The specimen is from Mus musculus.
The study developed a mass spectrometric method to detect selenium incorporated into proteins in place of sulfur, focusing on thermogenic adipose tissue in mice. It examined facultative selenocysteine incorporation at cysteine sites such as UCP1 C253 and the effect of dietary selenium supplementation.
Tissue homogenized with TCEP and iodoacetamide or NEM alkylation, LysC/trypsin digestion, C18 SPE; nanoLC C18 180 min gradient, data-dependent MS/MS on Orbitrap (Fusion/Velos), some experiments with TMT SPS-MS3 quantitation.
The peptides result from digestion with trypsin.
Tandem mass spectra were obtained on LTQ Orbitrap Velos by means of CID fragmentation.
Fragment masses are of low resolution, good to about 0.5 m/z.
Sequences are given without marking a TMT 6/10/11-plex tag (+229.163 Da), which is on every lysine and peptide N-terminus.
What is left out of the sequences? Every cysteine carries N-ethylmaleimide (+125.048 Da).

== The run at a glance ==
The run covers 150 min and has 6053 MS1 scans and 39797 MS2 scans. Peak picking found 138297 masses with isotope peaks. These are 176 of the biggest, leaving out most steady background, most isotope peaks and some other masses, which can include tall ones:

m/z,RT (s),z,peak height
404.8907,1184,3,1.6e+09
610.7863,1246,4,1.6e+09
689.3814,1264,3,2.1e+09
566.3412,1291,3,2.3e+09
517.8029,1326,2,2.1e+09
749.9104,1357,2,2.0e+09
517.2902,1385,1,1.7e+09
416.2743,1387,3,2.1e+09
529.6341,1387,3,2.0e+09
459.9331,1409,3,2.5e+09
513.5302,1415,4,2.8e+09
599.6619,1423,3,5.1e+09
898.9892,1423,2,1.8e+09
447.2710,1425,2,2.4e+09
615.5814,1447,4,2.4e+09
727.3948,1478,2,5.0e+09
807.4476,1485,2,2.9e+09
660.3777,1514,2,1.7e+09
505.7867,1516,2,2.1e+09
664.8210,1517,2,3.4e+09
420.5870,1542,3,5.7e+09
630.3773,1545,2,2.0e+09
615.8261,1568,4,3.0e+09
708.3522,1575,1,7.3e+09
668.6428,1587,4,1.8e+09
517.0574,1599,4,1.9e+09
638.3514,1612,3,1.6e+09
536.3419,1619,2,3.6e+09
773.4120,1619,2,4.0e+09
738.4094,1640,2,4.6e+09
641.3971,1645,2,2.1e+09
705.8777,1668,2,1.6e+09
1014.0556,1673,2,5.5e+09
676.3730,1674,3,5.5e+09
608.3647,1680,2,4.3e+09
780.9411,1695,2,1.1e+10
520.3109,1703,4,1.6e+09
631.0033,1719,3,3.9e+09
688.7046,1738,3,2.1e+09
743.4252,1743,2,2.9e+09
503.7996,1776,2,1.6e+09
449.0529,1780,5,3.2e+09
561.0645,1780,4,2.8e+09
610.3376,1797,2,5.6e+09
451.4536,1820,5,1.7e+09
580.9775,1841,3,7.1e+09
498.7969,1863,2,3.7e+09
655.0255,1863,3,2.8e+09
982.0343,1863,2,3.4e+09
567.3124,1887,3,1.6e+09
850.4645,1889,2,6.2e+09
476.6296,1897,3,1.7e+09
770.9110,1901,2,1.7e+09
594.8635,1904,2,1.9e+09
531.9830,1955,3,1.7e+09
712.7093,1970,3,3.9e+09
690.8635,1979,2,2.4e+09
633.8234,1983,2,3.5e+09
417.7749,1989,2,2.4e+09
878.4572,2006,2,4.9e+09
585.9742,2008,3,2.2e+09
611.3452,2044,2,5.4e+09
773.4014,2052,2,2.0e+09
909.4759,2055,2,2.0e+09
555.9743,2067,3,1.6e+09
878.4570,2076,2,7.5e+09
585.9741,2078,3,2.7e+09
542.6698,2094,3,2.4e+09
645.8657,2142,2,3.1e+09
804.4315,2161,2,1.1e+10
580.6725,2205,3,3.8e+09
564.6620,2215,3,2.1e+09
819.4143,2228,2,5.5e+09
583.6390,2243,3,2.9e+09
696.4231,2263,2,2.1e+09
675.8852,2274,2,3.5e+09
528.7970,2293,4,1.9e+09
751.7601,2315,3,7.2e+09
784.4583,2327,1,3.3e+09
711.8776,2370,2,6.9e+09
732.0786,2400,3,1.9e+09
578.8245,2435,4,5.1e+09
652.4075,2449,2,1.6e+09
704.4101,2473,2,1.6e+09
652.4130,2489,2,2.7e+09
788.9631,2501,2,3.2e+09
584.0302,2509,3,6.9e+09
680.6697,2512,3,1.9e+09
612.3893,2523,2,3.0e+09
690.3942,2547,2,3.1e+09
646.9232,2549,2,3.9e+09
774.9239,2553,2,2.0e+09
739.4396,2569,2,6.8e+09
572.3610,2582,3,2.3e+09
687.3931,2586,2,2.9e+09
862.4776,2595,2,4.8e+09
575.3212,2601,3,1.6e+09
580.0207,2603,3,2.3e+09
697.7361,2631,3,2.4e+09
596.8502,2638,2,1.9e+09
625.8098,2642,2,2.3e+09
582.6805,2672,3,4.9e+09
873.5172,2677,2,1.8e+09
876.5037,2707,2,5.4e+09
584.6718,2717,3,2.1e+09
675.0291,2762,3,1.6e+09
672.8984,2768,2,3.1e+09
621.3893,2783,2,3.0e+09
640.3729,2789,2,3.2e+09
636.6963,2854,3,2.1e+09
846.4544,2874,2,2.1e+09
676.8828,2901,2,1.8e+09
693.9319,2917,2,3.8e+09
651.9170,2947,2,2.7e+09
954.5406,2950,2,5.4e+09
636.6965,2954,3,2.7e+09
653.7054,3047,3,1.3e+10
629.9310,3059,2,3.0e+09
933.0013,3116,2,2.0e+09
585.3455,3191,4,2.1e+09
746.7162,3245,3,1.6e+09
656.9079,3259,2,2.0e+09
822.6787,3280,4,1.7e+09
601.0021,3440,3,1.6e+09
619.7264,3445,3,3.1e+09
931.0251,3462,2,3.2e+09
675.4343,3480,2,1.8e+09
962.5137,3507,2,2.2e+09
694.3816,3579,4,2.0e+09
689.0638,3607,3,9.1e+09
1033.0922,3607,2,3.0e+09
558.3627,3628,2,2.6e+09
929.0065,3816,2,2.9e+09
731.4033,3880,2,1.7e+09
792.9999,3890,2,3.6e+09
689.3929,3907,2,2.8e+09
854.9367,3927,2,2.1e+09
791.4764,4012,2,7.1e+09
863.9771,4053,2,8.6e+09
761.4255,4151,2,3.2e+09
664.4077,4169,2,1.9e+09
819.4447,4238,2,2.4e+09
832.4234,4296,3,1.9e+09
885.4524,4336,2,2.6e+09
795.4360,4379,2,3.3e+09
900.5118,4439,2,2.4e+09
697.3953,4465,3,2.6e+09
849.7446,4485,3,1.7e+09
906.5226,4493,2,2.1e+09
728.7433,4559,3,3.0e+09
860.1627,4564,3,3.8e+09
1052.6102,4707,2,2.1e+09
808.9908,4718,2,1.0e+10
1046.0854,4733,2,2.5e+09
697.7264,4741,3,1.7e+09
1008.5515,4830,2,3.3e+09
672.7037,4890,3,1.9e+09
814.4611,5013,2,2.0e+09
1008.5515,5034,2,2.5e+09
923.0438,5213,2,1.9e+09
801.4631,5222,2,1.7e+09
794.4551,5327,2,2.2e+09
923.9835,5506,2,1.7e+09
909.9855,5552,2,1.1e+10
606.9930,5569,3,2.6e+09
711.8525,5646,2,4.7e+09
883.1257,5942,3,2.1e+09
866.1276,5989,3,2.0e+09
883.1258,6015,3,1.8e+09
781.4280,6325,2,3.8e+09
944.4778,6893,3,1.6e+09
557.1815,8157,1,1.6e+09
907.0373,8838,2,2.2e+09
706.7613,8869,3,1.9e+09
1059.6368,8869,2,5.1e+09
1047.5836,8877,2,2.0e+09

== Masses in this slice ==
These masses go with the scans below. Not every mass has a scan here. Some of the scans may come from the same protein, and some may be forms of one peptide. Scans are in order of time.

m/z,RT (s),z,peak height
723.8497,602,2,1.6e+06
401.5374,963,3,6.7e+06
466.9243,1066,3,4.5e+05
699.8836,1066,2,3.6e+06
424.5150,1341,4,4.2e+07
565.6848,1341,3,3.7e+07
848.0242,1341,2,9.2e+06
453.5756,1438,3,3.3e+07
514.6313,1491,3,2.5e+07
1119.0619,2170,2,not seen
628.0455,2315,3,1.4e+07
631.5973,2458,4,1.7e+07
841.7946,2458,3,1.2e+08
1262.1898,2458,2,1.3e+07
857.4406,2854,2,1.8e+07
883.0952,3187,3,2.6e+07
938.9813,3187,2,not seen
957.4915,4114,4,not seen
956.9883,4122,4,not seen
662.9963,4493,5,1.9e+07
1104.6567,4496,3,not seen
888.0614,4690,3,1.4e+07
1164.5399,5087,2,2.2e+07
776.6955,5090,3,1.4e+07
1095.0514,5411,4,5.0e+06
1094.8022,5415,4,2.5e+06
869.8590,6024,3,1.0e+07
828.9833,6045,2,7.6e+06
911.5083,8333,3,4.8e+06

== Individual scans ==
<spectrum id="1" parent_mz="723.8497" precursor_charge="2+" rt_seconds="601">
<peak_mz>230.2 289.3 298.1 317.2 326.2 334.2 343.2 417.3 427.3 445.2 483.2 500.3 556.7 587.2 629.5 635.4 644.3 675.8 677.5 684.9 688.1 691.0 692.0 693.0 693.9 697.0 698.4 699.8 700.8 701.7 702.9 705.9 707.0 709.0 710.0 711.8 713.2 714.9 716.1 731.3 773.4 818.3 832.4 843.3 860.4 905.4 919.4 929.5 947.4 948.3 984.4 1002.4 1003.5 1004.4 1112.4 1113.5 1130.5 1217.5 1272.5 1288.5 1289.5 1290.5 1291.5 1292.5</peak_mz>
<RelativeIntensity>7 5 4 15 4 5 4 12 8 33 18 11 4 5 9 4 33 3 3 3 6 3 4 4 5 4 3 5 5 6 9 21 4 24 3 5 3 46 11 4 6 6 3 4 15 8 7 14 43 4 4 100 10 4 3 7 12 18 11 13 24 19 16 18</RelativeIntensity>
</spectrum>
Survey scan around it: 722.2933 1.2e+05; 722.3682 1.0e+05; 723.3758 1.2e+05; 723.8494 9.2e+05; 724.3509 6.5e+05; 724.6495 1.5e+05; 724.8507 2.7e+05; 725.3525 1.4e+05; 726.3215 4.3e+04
Assignment: SQPSSGSSPCR, probability 0.99
From: Actin filament-associated protein 1 (Afap1, Q80YS6)
Fragment annotation: [(1002.4, "y9"), (714.9, "parent-H2O 2+"), (947.4, "b8"), (445.2, "b2"), (483.2, "y3-NH3"), (317.2, "b1"), (860.4, "b7"), (929.5, "b8-H2O"), (1130.5, "y10"), (417.3, "a2"), (1272.5, "b10"), (500.3, "y3"), (1003.5, "y9 isotope"), (629.5, "b4"), (427.3, "b2-H2O"), (905.4, "y8"), (919.4, "a8"), (1113.5, "y10-NH3"), (818.3, "y7"), (773.4, "b6"), (289.3, "a1"), (587.2, "y4"), (984.4, "y9-H2O"), (843.3, "b7-NH3"), (731.3, "y6"), (948.3, "b8 isotope"), (713.2, "y6-H2O"), (1112.4, "y10-H2O"), (698.4, "b5-H2O"), (832.4, "a7")]

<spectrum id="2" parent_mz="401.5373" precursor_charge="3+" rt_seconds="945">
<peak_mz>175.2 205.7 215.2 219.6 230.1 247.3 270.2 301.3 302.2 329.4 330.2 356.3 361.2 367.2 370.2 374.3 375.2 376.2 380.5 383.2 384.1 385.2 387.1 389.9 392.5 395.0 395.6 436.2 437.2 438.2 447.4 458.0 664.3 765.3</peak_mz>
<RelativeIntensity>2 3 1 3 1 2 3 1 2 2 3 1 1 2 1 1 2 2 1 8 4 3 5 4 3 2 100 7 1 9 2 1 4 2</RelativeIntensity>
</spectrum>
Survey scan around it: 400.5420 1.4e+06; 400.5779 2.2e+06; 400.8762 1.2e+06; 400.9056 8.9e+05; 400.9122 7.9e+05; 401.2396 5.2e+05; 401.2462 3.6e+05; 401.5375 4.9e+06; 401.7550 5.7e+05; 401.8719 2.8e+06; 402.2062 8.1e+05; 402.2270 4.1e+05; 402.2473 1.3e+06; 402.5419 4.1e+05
Assignment: AHTCFNR, probability 0.99
From: E3 ubiquitin-protein ligase NEDD4-like (Nedd4l, Q8CFI0) (or a close relative)
Fragment annotation: [(395.6, "parent-H2O 3+"), (438.2, "b2"), (383.2, "y5 2+"), (436.2, "y3"), (664.3, "y4"), (219.6, "b2 2+"), (270.2, "b3 2+"), (175.2, "y1"), (765.3, "y5"), (437.2, "y3 isotope")]

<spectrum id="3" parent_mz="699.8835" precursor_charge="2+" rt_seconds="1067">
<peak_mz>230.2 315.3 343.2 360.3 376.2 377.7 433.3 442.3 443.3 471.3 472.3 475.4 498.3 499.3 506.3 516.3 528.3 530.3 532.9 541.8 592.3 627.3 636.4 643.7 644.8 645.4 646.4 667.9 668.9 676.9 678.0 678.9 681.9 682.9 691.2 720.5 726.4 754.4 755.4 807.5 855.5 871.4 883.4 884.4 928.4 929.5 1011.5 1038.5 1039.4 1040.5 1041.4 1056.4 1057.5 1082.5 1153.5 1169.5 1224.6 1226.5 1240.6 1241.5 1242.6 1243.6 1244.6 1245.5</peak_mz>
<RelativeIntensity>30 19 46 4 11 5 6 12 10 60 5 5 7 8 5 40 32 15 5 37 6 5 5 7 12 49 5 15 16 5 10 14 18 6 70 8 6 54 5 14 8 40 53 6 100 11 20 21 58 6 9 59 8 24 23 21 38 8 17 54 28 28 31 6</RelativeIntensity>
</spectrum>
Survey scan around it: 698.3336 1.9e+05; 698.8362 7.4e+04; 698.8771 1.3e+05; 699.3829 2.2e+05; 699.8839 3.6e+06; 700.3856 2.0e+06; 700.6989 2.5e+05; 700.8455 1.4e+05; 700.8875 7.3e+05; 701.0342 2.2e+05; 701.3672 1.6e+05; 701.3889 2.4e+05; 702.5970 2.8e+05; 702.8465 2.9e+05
Assignment: LQGPEEQAAAR, probability 0.99
From: Protein OS-9 (Os9, Q8K2C7)
Fragment annotation: [(928.4, "y9"), (691.2, "parent-H2O 2+"), (471.3, "b2"), (1056.4, "y10"), (754.4, "b5"), (883.4, "b6"), (645.4, "y6"), (343.2, "b1"), (871.4, "y8"), (516.3, "y5"), (1224.6, "b10"), (528.3, "b3"), (1082.5, "b8"), (1153.5, "b9"), (1038.5, "y10-H2O"), (1011.5, "b7"), (315.3, "a1"), (929.5, "y9 isotope"), (855.5, "a6"), (499.3, "y5-NH3"), (1057.5, "y10 isotope"), (498.3, "y5-H2O"), (726.4, "a5"), (884.4, "b6 isotope"), (627.3, "y6-H2O"), (646.4, "y6 isotope"), (755.4, "b5 isotope"), (472.3, "b2 isotope")]

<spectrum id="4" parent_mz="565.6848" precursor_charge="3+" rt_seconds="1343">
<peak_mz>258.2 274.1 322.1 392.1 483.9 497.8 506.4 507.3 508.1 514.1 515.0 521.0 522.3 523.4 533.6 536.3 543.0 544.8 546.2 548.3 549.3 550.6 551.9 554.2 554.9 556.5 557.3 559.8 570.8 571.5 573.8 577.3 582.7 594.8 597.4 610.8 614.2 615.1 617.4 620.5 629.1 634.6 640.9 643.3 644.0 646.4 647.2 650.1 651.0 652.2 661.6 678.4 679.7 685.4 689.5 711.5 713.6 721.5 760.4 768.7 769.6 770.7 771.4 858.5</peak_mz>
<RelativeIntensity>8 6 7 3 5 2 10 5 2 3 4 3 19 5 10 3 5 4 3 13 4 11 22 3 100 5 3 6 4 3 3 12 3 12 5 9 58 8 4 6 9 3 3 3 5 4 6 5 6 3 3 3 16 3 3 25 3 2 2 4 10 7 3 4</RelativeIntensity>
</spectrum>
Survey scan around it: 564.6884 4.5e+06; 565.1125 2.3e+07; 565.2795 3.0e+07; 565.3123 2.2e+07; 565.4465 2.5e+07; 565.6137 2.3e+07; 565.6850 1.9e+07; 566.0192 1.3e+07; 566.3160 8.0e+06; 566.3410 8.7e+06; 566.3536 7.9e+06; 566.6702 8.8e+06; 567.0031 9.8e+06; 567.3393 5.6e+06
Assignment: KHLEVQVEVR, probability 0.98
From: Band 4.1-like protein 2 (Epb41l2, O70318)
Fragment annotation: [(554.9, "y9 2+"), (711.5, "b8 2+"), (533.6, "b5 2+"), (274.1, "y2"), (858.5, "y7")]

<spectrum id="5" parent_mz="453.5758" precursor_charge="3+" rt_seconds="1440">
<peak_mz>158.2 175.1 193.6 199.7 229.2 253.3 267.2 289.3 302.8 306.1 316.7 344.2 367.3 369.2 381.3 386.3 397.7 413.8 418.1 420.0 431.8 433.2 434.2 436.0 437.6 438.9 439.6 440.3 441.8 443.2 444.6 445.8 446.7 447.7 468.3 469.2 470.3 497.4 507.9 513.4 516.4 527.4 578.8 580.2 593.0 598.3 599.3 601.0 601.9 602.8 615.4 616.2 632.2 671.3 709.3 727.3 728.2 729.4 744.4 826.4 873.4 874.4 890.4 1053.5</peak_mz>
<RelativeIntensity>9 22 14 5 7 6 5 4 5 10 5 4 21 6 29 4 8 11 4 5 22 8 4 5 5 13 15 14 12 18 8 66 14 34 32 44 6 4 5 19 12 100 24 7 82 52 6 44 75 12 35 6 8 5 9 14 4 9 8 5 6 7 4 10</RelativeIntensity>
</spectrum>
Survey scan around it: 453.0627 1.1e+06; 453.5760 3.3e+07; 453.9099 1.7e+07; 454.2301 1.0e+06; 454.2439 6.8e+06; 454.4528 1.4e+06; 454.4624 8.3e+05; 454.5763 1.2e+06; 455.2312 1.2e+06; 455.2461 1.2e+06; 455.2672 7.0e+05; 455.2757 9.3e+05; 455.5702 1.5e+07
Assignment: RVFEEYMR, probability 0.99
From: Thioredoxin reductase-like selenoprotein T (Selenot, P62342)
Fragment annotation: [(527.4, "b6 2+"), (593.0, "b7 2+"), (445.8, "b5 2+"), (598.3, "y4"), (469.2, "y3"), (615.4, "b3-NH3"), (447.7, "parent-H2O 3+"), (468.3, "b2-NH3"), (381.3, "b4 2+"), (175.1, "y1"), (727.3, "y5"), (193.6, "b1 2+"), (1053.5, "b6"), (306.1, "y2"), (158.2, "y1-NH3"), (709.3, "y5-H2O"), (632.2, "b3"), (874.4, "y6"), (470.3, "y3 isotope"), (616.2, "b3-NH3 isotope"), (599.3, "y4 isotope"), (873.4, "b5-NH3"), (316.7, "b3 2+"), (386.3, "b1"), (728.2, "y5 isotope"), (890.4, "b5")]

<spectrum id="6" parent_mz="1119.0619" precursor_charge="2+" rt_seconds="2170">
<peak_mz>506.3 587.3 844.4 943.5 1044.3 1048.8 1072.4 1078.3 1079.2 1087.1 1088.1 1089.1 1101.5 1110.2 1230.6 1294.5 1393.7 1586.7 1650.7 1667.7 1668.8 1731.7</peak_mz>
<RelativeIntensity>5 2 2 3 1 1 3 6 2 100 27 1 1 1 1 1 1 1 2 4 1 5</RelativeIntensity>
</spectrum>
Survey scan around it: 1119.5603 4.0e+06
Assignment: FEPSSQM[Oxidation]IEVQEGQNLR, probability 0.90
From: BOS complex subunit NOMO1 (Nomo1, Q6GQT9)
Fragment annotation: [(1731.7, "y15"), (506.3, "b2"), (943.5, "y8"), (1072.4, "y9"), (587.3, "y5"), (1650.7, "b12"), (844.4, "y7"), (1294.5, "b9"), (1393.7, "b10")]

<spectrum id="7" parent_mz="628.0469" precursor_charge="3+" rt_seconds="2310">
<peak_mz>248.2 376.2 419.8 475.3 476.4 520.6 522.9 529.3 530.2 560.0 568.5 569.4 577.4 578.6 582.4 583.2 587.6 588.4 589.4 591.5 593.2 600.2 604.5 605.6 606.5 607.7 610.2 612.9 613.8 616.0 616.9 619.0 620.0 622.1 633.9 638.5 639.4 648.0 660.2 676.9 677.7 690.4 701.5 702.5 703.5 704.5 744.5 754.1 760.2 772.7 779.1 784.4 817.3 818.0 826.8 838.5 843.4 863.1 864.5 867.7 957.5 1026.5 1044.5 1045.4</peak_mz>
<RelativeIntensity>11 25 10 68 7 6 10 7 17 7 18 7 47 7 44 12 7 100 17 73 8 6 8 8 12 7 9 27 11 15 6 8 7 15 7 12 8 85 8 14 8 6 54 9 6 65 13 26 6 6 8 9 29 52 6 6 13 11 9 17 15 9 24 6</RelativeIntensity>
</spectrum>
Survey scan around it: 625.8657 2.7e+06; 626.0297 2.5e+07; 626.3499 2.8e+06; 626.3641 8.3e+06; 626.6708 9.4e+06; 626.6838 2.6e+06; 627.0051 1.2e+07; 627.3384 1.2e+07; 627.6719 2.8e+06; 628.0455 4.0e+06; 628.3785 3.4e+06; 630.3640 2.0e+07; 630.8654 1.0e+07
Assignment: NADLTVNSHLIVK, probability 0.99
From: Protein SON (Son, Q9QX47)
Fragment annotation: [(588.4, "y3"), (648.0, "b10 2+"), (591.5, "b9 2+"), (475.3, "y2"), (704.5, "b11 2+"), (701.5, "y4"), (582.4, "b9-H2O 2+"), (754.1, "b12 2+"), (376.2, "y1"), (1044.5, "b8"), (530.2, "b3"), (589.4, "y3 isotope"), (957.5, "b7"), (622.1, "parent-H2O 3+"), (676.9, "y10 2+"), (744.5, "b5"), (843.4, "b6"), (419.8, "y5 2+"), (522.9, "b8 2+"), (702.5, "y4 isotope"), (1026.5, "b8-H2O"), (476.4, "y2 isotope"), (838.5, "y5"), (1045.4, "b8 isotope")]

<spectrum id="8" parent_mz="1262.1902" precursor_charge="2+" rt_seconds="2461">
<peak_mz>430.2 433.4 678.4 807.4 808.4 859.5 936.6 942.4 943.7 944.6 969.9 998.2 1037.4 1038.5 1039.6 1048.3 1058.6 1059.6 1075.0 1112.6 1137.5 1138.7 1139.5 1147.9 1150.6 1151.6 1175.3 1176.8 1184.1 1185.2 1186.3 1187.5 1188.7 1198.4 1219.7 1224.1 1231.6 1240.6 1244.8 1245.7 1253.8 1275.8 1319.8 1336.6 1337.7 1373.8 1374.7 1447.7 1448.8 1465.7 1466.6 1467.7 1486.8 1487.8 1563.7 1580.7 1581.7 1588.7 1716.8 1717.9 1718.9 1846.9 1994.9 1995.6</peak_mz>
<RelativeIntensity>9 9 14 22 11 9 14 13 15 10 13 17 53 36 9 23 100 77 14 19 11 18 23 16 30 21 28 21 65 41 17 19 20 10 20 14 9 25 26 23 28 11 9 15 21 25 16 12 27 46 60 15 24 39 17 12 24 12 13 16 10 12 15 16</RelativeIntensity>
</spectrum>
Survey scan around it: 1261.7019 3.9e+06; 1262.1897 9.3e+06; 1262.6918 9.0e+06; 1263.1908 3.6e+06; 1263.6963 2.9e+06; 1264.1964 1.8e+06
Assignment: AEVGKDESVITEEMNGK, probability 0.99
From: Band 4.1-like protein 2 (Epb41l2, O70318)
Fragment annotation: [(1058.6, "b6"), (1059.6, "b6 isotope"), (1037.4, "y7"), (1465.7, "y11"), (1038.5, "y7 isotope"), (1150.6, "y8"), (1373.8, "b9"), (1486.8, "b10"), (807.4, "y5"), (1151.6, "y8 isotope"), (1187.5, "b7"), (1112.6, "y16 2+"), (998.2, "y14 2+"), (1563.7, "y12-NH3"), (1374.7, "b9 isotope"), (1717.9, "b12 isotope"), (1336.6, "y10"), (1994.9, "y14"), (943.7, "b5"), (678.4, "y4"), (1716.8, "b12"), (1580.7, "y12"), (808.4, "y5 isotope"), (944.6, "b5 isotope"), (433.4, "y2"), (430.2, "b2"), (1231.6, "y9-H2O")]

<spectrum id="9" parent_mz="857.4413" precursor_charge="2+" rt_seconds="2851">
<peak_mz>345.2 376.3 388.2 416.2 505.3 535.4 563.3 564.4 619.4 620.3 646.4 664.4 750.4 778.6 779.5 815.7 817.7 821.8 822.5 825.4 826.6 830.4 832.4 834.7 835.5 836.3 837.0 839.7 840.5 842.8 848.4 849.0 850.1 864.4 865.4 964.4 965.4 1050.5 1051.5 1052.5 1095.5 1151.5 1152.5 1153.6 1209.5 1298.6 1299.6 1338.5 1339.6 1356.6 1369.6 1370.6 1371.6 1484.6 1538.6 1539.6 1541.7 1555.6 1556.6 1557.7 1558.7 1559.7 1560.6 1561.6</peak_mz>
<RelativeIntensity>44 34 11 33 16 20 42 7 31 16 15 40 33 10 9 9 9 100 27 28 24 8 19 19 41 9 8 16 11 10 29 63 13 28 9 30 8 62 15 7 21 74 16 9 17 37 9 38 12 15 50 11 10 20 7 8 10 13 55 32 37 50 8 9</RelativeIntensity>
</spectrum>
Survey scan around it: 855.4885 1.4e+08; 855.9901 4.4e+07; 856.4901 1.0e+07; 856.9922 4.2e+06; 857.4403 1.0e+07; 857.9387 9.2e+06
Assignment: DAFTWNMNEK, probability 0.99
From: SWI/SNF-related matrix-associated actin-dependent regulator of chromatin subfamily B member 1 (Smarcb1, Q9Z0H3)
Fragment annotation: [(1151.5, "y7"), (1050.5, "y6"), (1369.6, "y9"), (345.2, "b1"), (563.3, "b3"), (664.4, "b4"), (1338.5, "b9"), (1298.6, "y8"), (376.3, "y1"), (416.2, "b2"), (750.4, "y4"), (619.4, "y3"), (964.4, "b6"), (848.4, "parent-H2O 2+"), (864.4, "y5"), (1095.5, "b7"), (535.4, "a3"), (832.4, "b5-H2O"), (1209.5, "b8"), (620.3, "y3 isotope"), (1152.5, "y7 isotope"), (505.3, "y2"), (646.4, "b4-H2O"), (1051.5, "y6 isotope"), (1339.6, "b9 isotope"), (388.2, "a2"), (1370.6, "y9 isotope"), (1299.6, "y8 isotope"), (865.4, "y5 isotope"), (965.4, "b6 isotope"), (564.4, "b3 isotope")]

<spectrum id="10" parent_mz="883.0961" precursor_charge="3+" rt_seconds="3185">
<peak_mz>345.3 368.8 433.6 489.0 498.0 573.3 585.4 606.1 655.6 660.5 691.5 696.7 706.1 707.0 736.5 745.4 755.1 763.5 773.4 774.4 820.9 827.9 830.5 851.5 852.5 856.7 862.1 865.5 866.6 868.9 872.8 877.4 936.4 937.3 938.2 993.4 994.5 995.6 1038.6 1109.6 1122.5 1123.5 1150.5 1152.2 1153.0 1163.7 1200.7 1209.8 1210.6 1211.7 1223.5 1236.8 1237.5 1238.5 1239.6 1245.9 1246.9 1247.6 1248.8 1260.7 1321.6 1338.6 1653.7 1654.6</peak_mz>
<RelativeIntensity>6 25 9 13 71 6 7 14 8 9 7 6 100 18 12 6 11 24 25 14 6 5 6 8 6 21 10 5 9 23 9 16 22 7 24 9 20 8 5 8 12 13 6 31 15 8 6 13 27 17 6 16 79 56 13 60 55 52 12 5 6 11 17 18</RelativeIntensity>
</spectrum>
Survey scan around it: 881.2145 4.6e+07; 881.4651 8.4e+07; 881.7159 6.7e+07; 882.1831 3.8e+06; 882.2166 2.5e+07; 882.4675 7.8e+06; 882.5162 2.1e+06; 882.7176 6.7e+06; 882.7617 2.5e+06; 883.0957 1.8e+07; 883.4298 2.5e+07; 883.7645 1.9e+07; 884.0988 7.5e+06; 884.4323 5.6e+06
Assignment: DCSIYGEDTVTDEEGKFR, probability 0.99
From: BOS complex subunit NOMO1 (Nomo1, Q6GQT9)
Fragment annotation: [(706.1, "y10 2+"), (1237.5, "b8"), (498.0, "y6 2+"), (1238.5, "b8 isotope"), (1152.2, "y17 2+"), (1210.6, "y8"), (368.8, "y4 2+"), (773.4, "b4"), (938.2, "y14 2+"), (763.5, "y11 2+"), (936.4, "b5"), (856.7, "y13 2+"), (994.5, "y6"), (1654.6, "b12 isotope"), (1211.7, "y8 isotope"), (1653.7, "b12"), (877.4, "parent-H2O 3+"), (774.4, "b4 isotope"), (736.5, "y4"), (1122.5, "b7"), (1338.6, "b9"), (993.4, "b6"), (655.6, "y9 2+"), (1109.6, "y7"), (995.6, "y6 isotope"), (1163.7, "b16 2+"), (937.3, "b5 isotope"), (696.7, "y10-H2O 2+"), (745.4, "a4"), (345.3, "b1"), (573.3, "b2"), (865.5, "y5"), (827.9, "y12 2+")]

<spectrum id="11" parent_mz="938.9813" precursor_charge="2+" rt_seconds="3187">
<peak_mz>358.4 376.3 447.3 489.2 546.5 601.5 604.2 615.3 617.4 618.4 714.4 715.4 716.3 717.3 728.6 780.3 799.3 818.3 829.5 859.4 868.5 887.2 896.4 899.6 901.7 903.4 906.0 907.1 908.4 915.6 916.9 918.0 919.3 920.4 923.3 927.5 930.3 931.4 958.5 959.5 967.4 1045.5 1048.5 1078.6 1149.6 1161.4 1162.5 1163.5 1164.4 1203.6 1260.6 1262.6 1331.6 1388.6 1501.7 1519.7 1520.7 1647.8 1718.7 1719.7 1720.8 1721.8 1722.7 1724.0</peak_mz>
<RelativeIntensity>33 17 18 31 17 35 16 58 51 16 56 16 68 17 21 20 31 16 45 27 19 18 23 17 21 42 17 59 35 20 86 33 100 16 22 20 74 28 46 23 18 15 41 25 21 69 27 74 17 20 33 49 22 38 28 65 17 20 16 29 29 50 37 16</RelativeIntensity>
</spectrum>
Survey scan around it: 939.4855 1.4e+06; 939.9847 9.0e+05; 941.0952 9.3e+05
Assignment: QMQVLESCTATVGR, probability 0.99
From: Large ribosomal subunit protein uL2m (Mrpl2, Q9D773)
Fragment annotation: [(919.3, "y8"), (930.3, "parent-H2O 2+"), (1161.4, "y10"), (716.3, "b4"), (1519.7, "y13"), (617.4, "b3"), (958.5, "b6"), (829.5, "b5"), (1048.5, "y9"), (1388.6, "y12"), (358.4, "b1"), (1260.6, "y11"), (489.2, "b2"), (1501.7, "y13-H2O"), (1162.5, "y10 isotope"), (959.5, "b6 isotope"), (717.3, "b4 isotope"), (1520.7, "y13 isotope"), (920.4, "y8 isotope"), (618.4, "b3 isotope"), (1045.5, "b7")]

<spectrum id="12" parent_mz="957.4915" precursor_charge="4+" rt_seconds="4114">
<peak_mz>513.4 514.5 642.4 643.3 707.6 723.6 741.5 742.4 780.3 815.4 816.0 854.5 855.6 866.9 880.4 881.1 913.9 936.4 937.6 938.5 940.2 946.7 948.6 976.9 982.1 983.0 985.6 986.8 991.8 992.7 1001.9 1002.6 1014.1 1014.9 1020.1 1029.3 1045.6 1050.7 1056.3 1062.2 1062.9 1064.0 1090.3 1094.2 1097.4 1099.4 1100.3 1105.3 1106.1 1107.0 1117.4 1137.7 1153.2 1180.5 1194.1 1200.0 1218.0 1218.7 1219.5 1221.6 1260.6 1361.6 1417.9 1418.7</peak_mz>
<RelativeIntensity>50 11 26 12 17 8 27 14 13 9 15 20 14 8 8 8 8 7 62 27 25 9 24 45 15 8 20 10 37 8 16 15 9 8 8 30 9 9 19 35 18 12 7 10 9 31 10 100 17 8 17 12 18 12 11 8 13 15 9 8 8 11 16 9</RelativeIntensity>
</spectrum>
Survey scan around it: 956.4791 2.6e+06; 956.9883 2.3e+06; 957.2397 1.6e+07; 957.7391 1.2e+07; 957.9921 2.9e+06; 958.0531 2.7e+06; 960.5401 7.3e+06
Assignment: TTTWTRPIMQLAEDGASGSATNSNNHLVEPQIR as its M+2 isotope, probability 0.55 / TTTWTRPIMQ[Deamidated]LAEDGASGSATNSNNHLVEPQIR as its M+1 isotope, probability 0.45
From: E3 ubiquitin-protein ligase NEDD4-like (Nedd4l, Q8CFI0)
Fragment annotation for the leading candidate: [(1105.3, "b29 3+"), (937.6, "b14 2+"), (513.4, "y4"), (976.9, "y19 2+"), (991.8, "y8"), (1062.2, "b28 3+"), (1029.3, "b27 3+"), (741.5, "y6"), (642.4, "y5"), (854.5, "y7"), (1117.4, "b19 2+"), (1417.9, "b25 2+ or a10"), (1001.9, "b16 2+"), (855.6, "y7 isotope"), (742.4, "y6 isotope"), (780.3, "b11 2+"), (643.3, "y5 isotope"), (514.5, "y4 isotope"), (723.6, "b10 2+ or y6-H2O"), (992.7, "y8 isotope"), (1260.6, "b22 2+")]

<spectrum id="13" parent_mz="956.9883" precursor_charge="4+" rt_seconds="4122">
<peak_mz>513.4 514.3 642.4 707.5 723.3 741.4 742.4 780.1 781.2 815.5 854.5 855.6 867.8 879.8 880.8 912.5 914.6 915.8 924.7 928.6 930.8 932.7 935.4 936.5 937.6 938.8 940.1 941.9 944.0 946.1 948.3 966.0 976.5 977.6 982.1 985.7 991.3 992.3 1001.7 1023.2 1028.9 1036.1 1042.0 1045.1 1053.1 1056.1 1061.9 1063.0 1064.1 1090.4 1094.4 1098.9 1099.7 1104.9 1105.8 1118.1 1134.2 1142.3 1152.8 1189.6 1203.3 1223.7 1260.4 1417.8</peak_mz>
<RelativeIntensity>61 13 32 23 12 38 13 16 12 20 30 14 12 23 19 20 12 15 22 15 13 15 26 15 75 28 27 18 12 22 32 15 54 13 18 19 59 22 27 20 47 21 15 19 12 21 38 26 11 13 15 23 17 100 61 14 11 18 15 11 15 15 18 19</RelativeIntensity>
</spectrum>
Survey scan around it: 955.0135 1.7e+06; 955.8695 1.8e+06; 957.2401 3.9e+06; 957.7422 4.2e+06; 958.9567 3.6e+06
Assignment: TTTWTRPIMQLAEDGASGSATNSNNHLVEPQIR, probability 0.99
From: E3 ubiquitin-protein ligase NEDD4-like (Nedd4l, Q8CFI0)
Fragment annotation: [(1104.9, "b29 3+"), (937.6, "b14 2+"), (513.4, "y4"), (991.3, "y8 or b26 3+"), (976.5, "b6 or y19 2+"), (1028.9, "b27 3+"), (741.4, "y6"), (1061.9, "b28 3+"), (948.3, "y18 2+"), (642.4, "y5"), (854.5, "y7"), (1001.7, "b16 2+"), (815.5, "b12 2+"), (912.5, "y17 2+"), (1417.8, "b25 2+ or a10"), (1045.1, "b17 2+"), (1260.4, "b22 2+"), (780.1, "b11 2+"), (1152.8, "b20 2+"), (1203.3, "b21 2+"), (966.0, "b15 2+"), (855.6, "y7 isotope"), (742.4, "y6 isotope"), (514.3, "y4 isotope"), (723.3, "b10 2+ or y6-H2O"), (1134.2, "y22 2+")]

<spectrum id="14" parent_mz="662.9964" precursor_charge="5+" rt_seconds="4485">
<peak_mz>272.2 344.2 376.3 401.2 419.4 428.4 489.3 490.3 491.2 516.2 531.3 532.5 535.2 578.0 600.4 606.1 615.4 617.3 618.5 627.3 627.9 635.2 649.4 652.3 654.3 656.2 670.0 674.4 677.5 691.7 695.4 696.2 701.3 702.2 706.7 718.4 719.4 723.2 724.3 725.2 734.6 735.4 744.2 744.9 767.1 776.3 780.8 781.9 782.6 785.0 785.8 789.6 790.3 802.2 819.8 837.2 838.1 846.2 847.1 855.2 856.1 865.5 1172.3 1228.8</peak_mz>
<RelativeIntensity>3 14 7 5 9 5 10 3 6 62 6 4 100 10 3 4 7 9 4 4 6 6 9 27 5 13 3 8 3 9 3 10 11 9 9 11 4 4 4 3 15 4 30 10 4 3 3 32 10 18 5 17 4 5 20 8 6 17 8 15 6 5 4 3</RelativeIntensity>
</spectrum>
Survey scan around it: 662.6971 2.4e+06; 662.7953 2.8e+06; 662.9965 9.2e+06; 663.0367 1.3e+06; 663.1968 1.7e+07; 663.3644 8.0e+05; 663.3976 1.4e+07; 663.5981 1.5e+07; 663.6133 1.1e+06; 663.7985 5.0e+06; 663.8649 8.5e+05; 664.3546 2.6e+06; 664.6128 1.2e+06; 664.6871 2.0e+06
Assignment: VSDKEKIDQLQEELLHTQLK, probability 0.99
From: Dynamin-like GTPase OPA1, mitochondrial (Opa1, P58281)
Fragment annotation: [(535.2, "b8 3+"), (781.9, "b14 3+"), (819.8, "b15 3+"), (855.2, "y12 2+"), (734.6, "y10 2+"), (718.4, "y4"), (701.3, "b12 3+ or y4-NH3"), (489.3, "y2"), (744.9, "b7 2+"), (617.3, "y3"), (376.3, "y1"), (531.3, "b3"), (428.4, "y5 2+"), (1172.3, "b14 2+"), (719.4, "y4 isotope"), (618.5, "y3 isotope"), (1228.8, "b15 2+"), (490.3, "y2 isotope"), (600.4, "y3-NH3")]

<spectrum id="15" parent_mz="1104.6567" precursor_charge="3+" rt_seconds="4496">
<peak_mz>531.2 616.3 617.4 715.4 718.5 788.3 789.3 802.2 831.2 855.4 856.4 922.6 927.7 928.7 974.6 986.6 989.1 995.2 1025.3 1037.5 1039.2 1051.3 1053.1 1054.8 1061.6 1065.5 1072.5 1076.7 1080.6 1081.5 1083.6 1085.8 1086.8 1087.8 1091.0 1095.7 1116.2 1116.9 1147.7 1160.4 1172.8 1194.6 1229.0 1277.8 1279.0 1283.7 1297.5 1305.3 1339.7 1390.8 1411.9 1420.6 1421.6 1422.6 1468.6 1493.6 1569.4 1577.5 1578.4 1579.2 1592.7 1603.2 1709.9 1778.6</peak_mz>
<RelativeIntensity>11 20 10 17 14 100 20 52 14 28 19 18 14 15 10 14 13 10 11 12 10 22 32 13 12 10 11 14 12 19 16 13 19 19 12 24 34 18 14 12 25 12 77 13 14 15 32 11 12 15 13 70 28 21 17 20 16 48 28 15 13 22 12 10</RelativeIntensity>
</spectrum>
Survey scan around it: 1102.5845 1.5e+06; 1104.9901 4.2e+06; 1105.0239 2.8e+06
Assignment: VSDKEKIDQLQEELLHTQLK as its M+1 isotope, probability 0.99
From: Dynamin-like GTPase OPA1, mitochondrial (Opa1, P58281)
Fragment annotation: [(1229.0, "b15 2+"), (802.2, "b8 2+"), (1297.5, "b16 2+"), (855.4, "y5"), (1051.3, "b12 2+"), (856.4, "y5 isotope"), (1081.5, "y7"), (922.6, "b10 2+"), (1468.6, "b19 2+"), (1390.8, "y17 2+"), (927.7, "y17 3+"), (1147.7, "y15 2+"), (718.5, "y4"), (986.6, "b11 2+"), (1411.9, "b18 2+"), (1339.7, "y9"), (531.2, "b3")]

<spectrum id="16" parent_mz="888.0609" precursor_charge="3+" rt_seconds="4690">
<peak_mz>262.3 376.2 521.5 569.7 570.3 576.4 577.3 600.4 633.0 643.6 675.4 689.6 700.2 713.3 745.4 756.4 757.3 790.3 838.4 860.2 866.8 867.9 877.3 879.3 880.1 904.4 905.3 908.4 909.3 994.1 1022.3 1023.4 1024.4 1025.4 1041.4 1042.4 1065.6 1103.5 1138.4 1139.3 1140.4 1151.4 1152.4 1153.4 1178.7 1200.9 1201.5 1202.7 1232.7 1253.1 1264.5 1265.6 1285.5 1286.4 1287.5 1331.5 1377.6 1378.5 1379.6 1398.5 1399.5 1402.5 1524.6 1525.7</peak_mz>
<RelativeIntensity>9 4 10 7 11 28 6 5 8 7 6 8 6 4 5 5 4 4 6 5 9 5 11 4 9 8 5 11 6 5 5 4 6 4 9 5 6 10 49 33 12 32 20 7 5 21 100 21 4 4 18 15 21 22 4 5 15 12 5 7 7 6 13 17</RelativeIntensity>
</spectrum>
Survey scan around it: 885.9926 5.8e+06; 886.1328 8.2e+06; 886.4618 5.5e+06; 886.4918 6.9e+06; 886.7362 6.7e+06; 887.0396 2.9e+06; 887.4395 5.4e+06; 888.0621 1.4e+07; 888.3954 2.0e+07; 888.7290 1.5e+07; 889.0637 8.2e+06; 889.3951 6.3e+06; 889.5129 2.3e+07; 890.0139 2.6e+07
Assignment: TCEGYNEIIFPHCACDSR, probability 0.99
From: Sorting nexin-27 (Snx27, Q3UHD6)
Fragment annotation: [(1138.4, "y8"), (1139.3, "y8 isotope"), (1151.4, "b7"), (576.4, "b7 2+"), (1286.4, "y9 isotope"), (1200.9, "b16 2+"), (1285.5, "y9"), (1152.4, "b7 isotope"), (1264.5, "b8"), (1265.6, "b8 isotope"), (1377.6, "b9"), (1524.6, "b10"), (1378.5, "b9 isotope"), (908.4, "b5"), (1041.4, "y7"), (262.3, "y2"), (880.1, "b12 2+"), (689.6, "b9 2+"), (904.4, "y6"), (1399.5, "y10 isotope"), (1398.5, "y10"), (569.7, "y8 2+"), (700.2, "y10 2+"), (1024.4, "y7-NH3"), (909.3, "b5 isotope"), (905.3, "y6 isotope"), (745.4, "b4"), (1022.3, "b6"), (1042.4, "y7 isotope"), (994.1, "b13 2+"), (756.4, "y11 2+"), (1025.4, "y7-NH3 isotope")]

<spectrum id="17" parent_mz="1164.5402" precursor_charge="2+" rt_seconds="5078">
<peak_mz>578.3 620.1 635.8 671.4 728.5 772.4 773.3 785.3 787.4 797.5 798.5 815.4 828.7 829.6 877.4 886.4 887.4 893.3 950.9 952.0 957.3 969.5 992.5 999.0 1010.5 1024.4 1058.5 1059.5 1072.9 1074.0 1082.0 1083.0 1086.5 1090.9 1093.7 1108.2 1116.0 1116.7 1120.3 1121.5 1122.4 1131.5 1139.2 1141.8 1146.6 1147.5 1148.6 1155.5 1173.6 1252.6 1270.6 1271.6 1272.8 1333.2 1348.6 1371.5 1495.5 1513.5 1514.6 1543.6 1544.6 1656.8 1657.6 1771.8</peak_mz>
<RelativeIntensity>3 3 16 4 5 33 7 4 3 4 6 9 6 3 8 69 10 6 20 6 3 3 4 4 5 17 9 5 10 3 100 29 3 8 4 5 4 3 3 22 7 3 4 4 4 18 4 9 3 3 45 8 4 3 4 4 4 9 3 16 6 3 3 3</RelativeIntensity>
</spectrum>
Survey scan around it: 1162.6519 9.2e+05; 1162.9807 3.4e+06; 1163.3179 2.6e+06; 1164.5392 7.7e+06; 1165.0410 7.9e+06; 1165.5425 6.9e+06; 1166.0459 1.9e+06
Assignment: RVWGSPGGEDTGDLDEFDF, probability 0.99
From: Protein OS-9 (Os9, Q8K2C7)
Fragment annotation: [(1082.0, "b18 2+"), (886.4, "b15 2+"), (1270.6, "b10"), (772.4, "b13 2+"), (950.9, "b16 2+"), (1024.4, "b17 2+"), (635.8, "b10 2+"), (1543.6, "b13"), (1072.9, "b18-H2O 2+"), (1513.5, "y14"), (815.4, "b5"), (1058.5, "y9"), (1271.6, "b10 isotope"), (798.5, "b5-NH3"), (1544.6, "b13 isotope"), (728.5, "b4"), (1059.5, "y9 isotope"), (785.3, "y6"), (1495.5, "y14-H2O"), (1371.5, "b11"), (671.4, "b3"), (797.5, "b5-H2O"), (1771.8, "b15"), (969.5, "b7"), (787.4, "a5"), (957.3, "y8"), (1514.6, "y14 isotope"), (1656.8, "b14"), (1252.6, "b10-H2O")]

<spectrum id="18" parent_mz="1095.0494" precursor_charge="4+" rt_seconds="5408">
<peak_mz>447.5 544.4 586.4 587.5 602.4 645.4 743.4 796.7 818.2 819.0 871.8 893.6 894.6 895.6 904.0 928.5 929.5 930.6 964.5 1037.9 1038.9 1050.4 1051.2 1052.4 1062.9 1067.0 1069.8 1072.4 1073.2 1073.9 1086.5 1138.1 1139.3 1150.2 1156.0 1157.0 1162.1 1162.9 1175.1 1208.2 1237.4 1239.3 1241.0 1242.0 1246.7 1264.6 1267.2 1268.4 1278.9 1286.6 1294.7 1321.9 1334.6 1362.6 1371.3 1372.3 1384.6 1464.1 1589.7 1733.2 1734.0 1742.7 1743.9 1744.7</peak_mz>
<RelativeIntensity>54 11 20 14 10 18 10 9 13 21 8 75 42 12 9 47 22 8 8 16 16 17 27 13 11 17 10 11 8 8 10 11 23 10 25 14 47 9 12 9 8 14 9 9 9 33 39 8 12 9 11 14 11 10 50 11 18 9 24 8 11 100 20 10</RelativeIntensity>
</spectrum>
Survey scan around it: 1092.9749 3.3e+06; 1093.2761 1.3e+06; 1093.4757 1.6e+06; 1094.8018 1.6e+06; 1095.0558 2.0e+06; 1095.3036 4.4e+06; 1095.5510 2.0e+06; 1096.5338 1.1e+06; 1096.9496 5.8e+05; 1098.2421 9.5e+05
Assignment: SQVTPSVPSEALDDSTGQACEGGAVGGQDGEQAPPLPIK as its M+1 isotope, probability 0.55 / SQVTPSVPSEALDDSTGQACEGGAVGGQ[Deamidated]DGEQAPPLPIK, probability 0.15 / SQVTPSVPSEALDDSTGQACEGGAVGGQDGEQ[Deamidated]APPLPIK, probability 0.05
From: Low-density lipoprotein receptor-related protein 10 (Lrp10, Q7TQH7), if the peptide is right
Fragment annotation for the leading candidate: [(1742.7, "b33 2+ or b15"), (893.6, "y6"), (447.5, "y6 2+"), (1371.3, "b25 2+"), (928.5, "b7"), (894.6, "y6 isotope"), (1267.2, "y23 2+"), (1139.3, "y20 2+"), (929.5, "b7 isotope"), (586.4, "y3"), (645.4, "b4"), (1050.4, "b19 2+"), (1321.9, "b24 2+"), (1278.9, "y10"), (1294.7, "b11-H2O"), (544.4, "b3"), (796.7, "y5"), (871.8, "b15 2+"), (964.5, "y7")]

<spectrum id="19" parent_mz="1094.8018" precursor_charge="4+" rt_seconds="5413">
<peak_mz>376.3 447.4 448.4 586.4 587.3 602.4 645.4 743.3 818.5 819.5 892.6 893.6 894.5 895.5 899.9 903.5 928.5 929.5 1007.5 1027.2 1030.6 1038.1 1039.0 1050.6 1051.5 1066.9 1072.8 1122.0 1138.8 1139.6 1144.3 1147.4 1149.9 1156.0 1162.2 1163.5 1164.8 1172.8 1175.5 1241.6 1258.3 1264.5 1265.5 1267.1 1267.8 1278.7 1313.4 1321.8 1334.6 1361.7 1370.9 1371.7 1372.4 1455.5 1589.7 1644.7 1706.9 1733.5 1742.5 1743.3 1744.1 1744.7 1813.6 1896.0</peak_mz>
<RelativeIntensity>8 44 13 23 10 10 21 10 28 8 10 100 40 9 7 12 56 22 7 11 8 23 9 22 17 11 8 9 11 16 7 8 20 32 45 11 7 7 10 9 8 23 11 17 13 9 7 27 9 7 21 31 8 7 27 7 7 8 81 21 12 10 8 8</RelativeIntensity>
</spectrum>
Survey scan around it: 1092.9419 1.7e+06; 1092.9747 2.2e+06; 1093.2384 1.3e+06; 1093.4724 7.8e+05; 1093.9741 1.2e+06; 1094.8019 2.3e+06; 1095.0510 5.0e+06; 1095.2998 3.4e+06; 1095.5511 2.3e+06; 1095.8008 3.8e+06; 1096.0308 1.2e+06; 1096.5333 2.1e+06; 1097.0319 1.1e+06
Assignment: SQVTPSVPSEALDDSTGQACEGGAVGGQDGEQAPPLPIK, probability 0.90
From: Low-density lipoprotein receptor-related protein 10 (Lrp10, Q7TQH7)
Fragment annotation: [(893.6, "y6"), (1742.5, "b33 2+"), (928.5, "b7"), (447.4, "y6 2+"), (894.5, "y6 isotope"), (1156.0, "b20-H2O 2+ or b20-NH3 2+"), (818.5, "y14 2+"), (1321.8, "b24 2+"), (586.4, "y3"), (1050.6, "b19 2+"), (929.5, "b7 isotope"), (645.4, "b4"), (1370.9, "b25 2+"), (1267.1, "y23 2+"), (903.5, "y16 2+"), (587.3, "y3 isotope"), (1278.7, "y10"), (1241.6, "b10"), (1733.5, "b33-H2O 2+"), (1258.3, "y23-H2O 2+"), (376.3, "y1"), (1896.0, "b36 2+"), (1007.5, "b8-H2O"), (1164.8, "b20 2+"), (1706.9, "b32 2+")]

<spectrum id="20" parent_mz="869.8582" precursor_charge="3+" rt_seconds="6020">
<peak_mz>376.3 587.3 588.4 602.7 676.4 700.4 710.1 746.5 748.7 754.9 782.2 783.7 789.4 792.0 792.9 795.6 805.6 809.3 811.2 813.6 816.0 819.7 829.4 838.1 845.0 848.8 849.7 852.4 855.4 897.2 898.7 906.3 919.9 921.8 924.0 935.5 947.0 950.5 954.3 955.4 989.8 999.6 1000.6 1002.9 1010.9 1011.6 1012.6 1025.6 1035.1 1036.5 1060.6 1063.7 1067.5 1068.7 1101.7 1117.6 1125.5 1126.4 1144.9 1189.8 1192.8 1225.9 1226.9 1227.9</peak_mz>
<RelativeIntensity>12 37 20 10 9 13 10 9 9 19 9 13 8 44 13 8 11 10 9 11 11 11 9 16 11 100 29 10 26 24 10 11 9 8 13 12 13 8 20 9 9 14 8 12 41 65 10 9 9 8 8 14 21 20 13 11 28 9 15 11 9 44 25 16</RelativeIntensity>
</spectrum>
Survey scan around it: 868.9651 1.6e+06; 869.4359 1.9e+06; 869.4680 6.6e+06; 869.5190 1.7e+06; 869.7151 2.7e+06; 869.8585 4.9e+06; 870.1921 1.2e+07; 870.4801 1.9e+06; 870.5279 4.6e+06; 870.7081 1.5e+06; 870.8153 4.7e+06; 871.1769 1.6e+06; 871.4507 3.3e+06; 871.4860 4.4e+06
Assignment: EIDILPDRLVNTPSVQLVK, probability 0.99
From: [Pyruvate dehydrogenase (acetyl-transferring)] kinase isozyme 4, mitochondrial (Pdk4, O70571)
Fragment annotation: [(792.0, "y12 2+"), (1010.9, "b16 2+ or y16 2+"), (587.3, "b3"), (1125.5, "y18 2+"), (897.2, "b14 2+"), (999.6, "y7"), (700.4, "b4"), (376.3, "y1"), (813.6, "b5"), (1025.6, "b7"), (1000.6, "y7 isotope")]

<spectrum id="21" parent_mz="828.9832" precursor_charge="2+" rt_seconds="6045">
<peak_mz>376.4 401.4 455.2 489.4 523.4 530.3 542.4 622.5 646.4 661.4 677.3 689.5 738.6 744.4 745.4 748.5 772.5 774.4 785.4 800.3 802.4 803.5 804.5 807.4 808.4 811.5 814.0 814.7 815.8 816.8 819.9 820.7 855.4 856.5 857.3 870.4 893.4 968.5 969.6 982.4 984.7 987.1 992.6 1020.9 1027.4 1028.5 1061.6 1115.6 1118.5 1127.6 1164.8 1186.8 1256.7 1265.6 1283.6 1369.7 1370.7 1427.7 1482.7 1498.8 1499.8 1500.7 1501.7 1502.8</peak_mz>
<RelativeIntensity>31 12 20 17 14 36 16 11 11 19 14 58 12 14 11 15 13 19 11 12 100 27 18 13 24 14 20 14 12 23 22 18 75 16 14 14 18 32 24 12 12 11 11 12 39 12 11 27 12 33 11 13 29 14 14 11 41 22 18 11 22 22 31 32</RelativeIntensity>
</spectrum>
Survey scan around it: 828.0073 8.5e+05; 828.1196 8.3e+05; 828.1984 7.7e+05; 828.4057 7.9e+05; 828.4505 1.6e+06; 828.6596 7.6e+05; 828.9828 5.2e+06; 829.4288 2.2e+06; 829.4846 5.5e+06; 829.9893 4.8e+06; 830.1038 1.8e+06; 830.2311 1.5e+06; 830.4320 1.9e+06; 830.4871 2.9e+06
Assignment: GPSAFIPVEEILR, probability 0.99
From: Sestrin-2 (Sesn2, P58043)
Fragment annotation: [(802.4, "b6"), (855.4, "y7"), (689.5, "b5"), (1370.7, "y12"), (530.3, "y4"), (1127.6, "b9"), (968.5, "y8"), (1256.7, "b10"), (1115.6, "y9"), (803.5, "b6 isotope"), (969.6, "y8 isotope"), (819.9, "parent-H2O 2+"), (661.4, "a5"), (1482.7, "b12"), (542.4, "b4"), (856.5, "y7 isotope"), (1186.8, "y10"), (401.4, "y3"), (1369.7, "b11")]

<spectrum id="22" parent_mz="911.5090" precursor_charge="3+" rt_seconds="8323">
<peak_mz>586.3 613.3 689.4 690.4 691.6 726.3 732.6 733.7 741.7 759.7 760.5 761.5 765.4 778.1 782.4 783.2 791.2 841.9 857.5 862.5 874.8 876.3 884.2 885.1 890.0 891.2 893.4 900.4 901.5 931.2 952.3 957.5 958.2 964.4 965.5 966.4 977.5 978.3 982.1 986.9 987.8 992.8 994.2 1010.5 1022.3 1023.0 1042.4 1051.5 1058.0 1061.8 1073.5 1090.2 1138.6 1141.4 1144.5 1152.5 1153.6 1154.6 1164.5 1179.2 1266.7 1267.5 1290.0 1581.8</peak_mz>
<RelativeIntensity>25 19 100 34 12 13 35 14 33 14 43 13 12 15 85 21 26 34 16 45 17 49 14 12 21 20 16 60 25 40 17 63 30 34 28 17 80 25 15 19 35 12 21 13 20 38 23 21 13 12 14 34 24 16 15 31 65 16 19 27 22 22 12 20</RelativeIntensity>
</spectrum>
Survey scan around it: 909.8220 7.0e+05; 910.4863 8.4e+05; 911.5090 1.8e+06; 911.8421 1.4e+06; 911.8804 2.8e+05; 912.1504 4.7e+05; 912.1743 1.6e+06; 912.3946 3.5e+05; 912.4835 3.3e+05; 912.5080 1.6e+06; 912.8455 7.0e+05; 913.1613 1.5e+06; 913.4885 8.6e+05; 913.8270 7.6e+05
Assignment: MVLVDLPGVINTVTSGM[Oxidation]APDTK, probability 0.90
From: Dynamin-like GTPase OPA1, mitochondrial (Opa1, P58281)
Fragment annotation: [(689.4, "y4"), (1153.6, "b9"), (900.4, "b6"), (760.5, "y5"), (1023.0, "b18 2+"), (732.6, "b12-H2O 2+"), (690.4, "y4 isotope"), (841.9, "b14 2+"), (964.4, "y7"), (741.7, "b12 2+"), (1152.5, "y9"), (1179.2, "b21 2+"), (791.2, "b13 2+"), (901.5, "b6 isotope"), (1266.7, "b10"), (1267.5, "b10 isotope"), (1051.5, "y8"), (986.9, "b17 2+"), (1154.6, "b9 isotope"), (761.5, "y5 isotope")]

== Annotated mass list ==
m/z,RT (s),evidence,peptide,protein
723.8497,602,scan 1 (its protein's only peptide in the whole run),SQPSSGSSPCR,Afap1 (rests on one peptide)
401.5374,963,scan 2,AHTCFNR,Nedd4l (or a close relative)
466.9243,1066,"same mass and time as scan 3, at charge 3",LQGPEEQAAAR,Os9
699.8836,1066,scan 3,LQGPEEQAAAR,Os9
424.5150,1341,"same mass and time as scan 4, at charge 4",KHLEVQVEVR,Epb41l2
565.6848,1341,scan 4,KHLEVQVEVR,Epb41l2
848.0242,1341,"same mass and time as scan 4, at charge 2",KHLEVQVEVR,Epb41l2
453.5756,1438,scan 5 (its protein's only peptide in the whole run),RVFEEYMR,Selenot (rests on one peptide)
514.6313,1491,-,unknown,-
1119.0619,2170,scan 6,FEPSSQM[Oxidation]IEVQEGQNLR,Nomo1
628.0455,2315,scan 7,NADLTVNSHLIVK,Son
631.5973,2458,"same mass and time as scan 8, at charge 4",AEVGKDESVITEEMNGK,Epb41l2
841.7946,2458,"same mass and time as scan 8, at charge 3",AEVGKDESVITEEMNGK,Epb41l2
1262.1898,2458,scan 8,AEVGKDESVITEEMNGK,Epb41l2
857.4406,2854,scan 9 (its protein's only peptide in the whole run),DAFTWNMNEK,Smarcb1 (rests on one peptide)
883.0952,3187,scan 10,DCSIYGEDTVTDEEGKFR,Nomo1
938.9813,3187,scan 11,QMQVLESCTATVGR,Mrpl2
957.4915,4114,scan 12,TTTWTRPIMQLAEDGASGSATNSNNHLVEPQIR as its M+2 isotope (uncertain),Nedd4l
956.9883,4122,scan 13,TTTWTRPIMQLAEDGASGSATNSNNHLVEPQIR,Nedd4l
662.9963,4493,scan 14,VSDKEKIDQLQEELLHTQLK,Opa1
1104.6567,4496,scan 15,VSDKEKIDQLQEELLHTQLK as its M+1 isotope,Opa1
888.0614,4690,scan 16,TCEGYNEIIFPHCACDSR,Snx27
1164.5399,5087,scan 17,RVWGSPGGEDTGDLDEFDF,Os9
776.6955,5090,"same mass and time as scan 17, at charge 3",RVWGSPGGEDTGDLDEFDF,Os9
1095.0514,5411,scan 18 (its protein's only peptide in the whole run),SQVTPSVPSEALDDSTGQACEGGAVGGQDGEQAPPLPIK as its M+1 isotope (uncertain),"Lrp10, if the peptide is right (rests on one peptide)"
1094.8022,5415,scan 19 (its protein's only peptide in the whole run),SQVTPSVPSEALDDSTGQACEGGAVGGQDGEQAPPLPIK,Lrp10 (rests on one peptide)
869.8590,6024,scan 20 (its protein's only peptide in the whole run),EIDILPDRLVNTPSVQLVK,Pdk4 (rests on one peptide)
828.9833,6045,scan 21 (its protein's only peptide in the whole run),GPSAFIPVEEILR,Sesn2 (rests on one peptide)
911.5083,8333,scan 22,MVLVDLPGVINTVTSGM[Oxidation]APDTK,Opa1

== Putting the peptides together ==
- Scans 2, 12 and 13: 2 peptides of E3 ubiquitin-protein ligase NEDD4-like (Nedd4l, Q8CFI0). These scans cover residues 439-471 and 968-974 of its 1004 residues. 1 of the peptides could also come from a close relative.
- Scans 3 and 17: 2 peptides of Protein OS-9 (Os9, Q8K2C7). These scans cover residues 313-323 and 654-672 of its 672 residues.
- Scans 4 and 8: 2 peptides of Band 4.1-like protein 2 (Epb41l2, O70318). These scans cover residues 135-144 and 679-695 of its 988 residues.
- Scans 6 and 10: 2 peptides of BOS complex subunit NOMO1 (Nomo1, Q6GQT9). These scans cover residues 927-943 and 979-996 of its 1214 residues.
- Scans 14, 15 and 22: 2 peptides of Dynamin-like GTPase OPA1, mitochondrial (Opa1, P58281). These scans cover residues 209-228 and 394-415 of its 960 residues.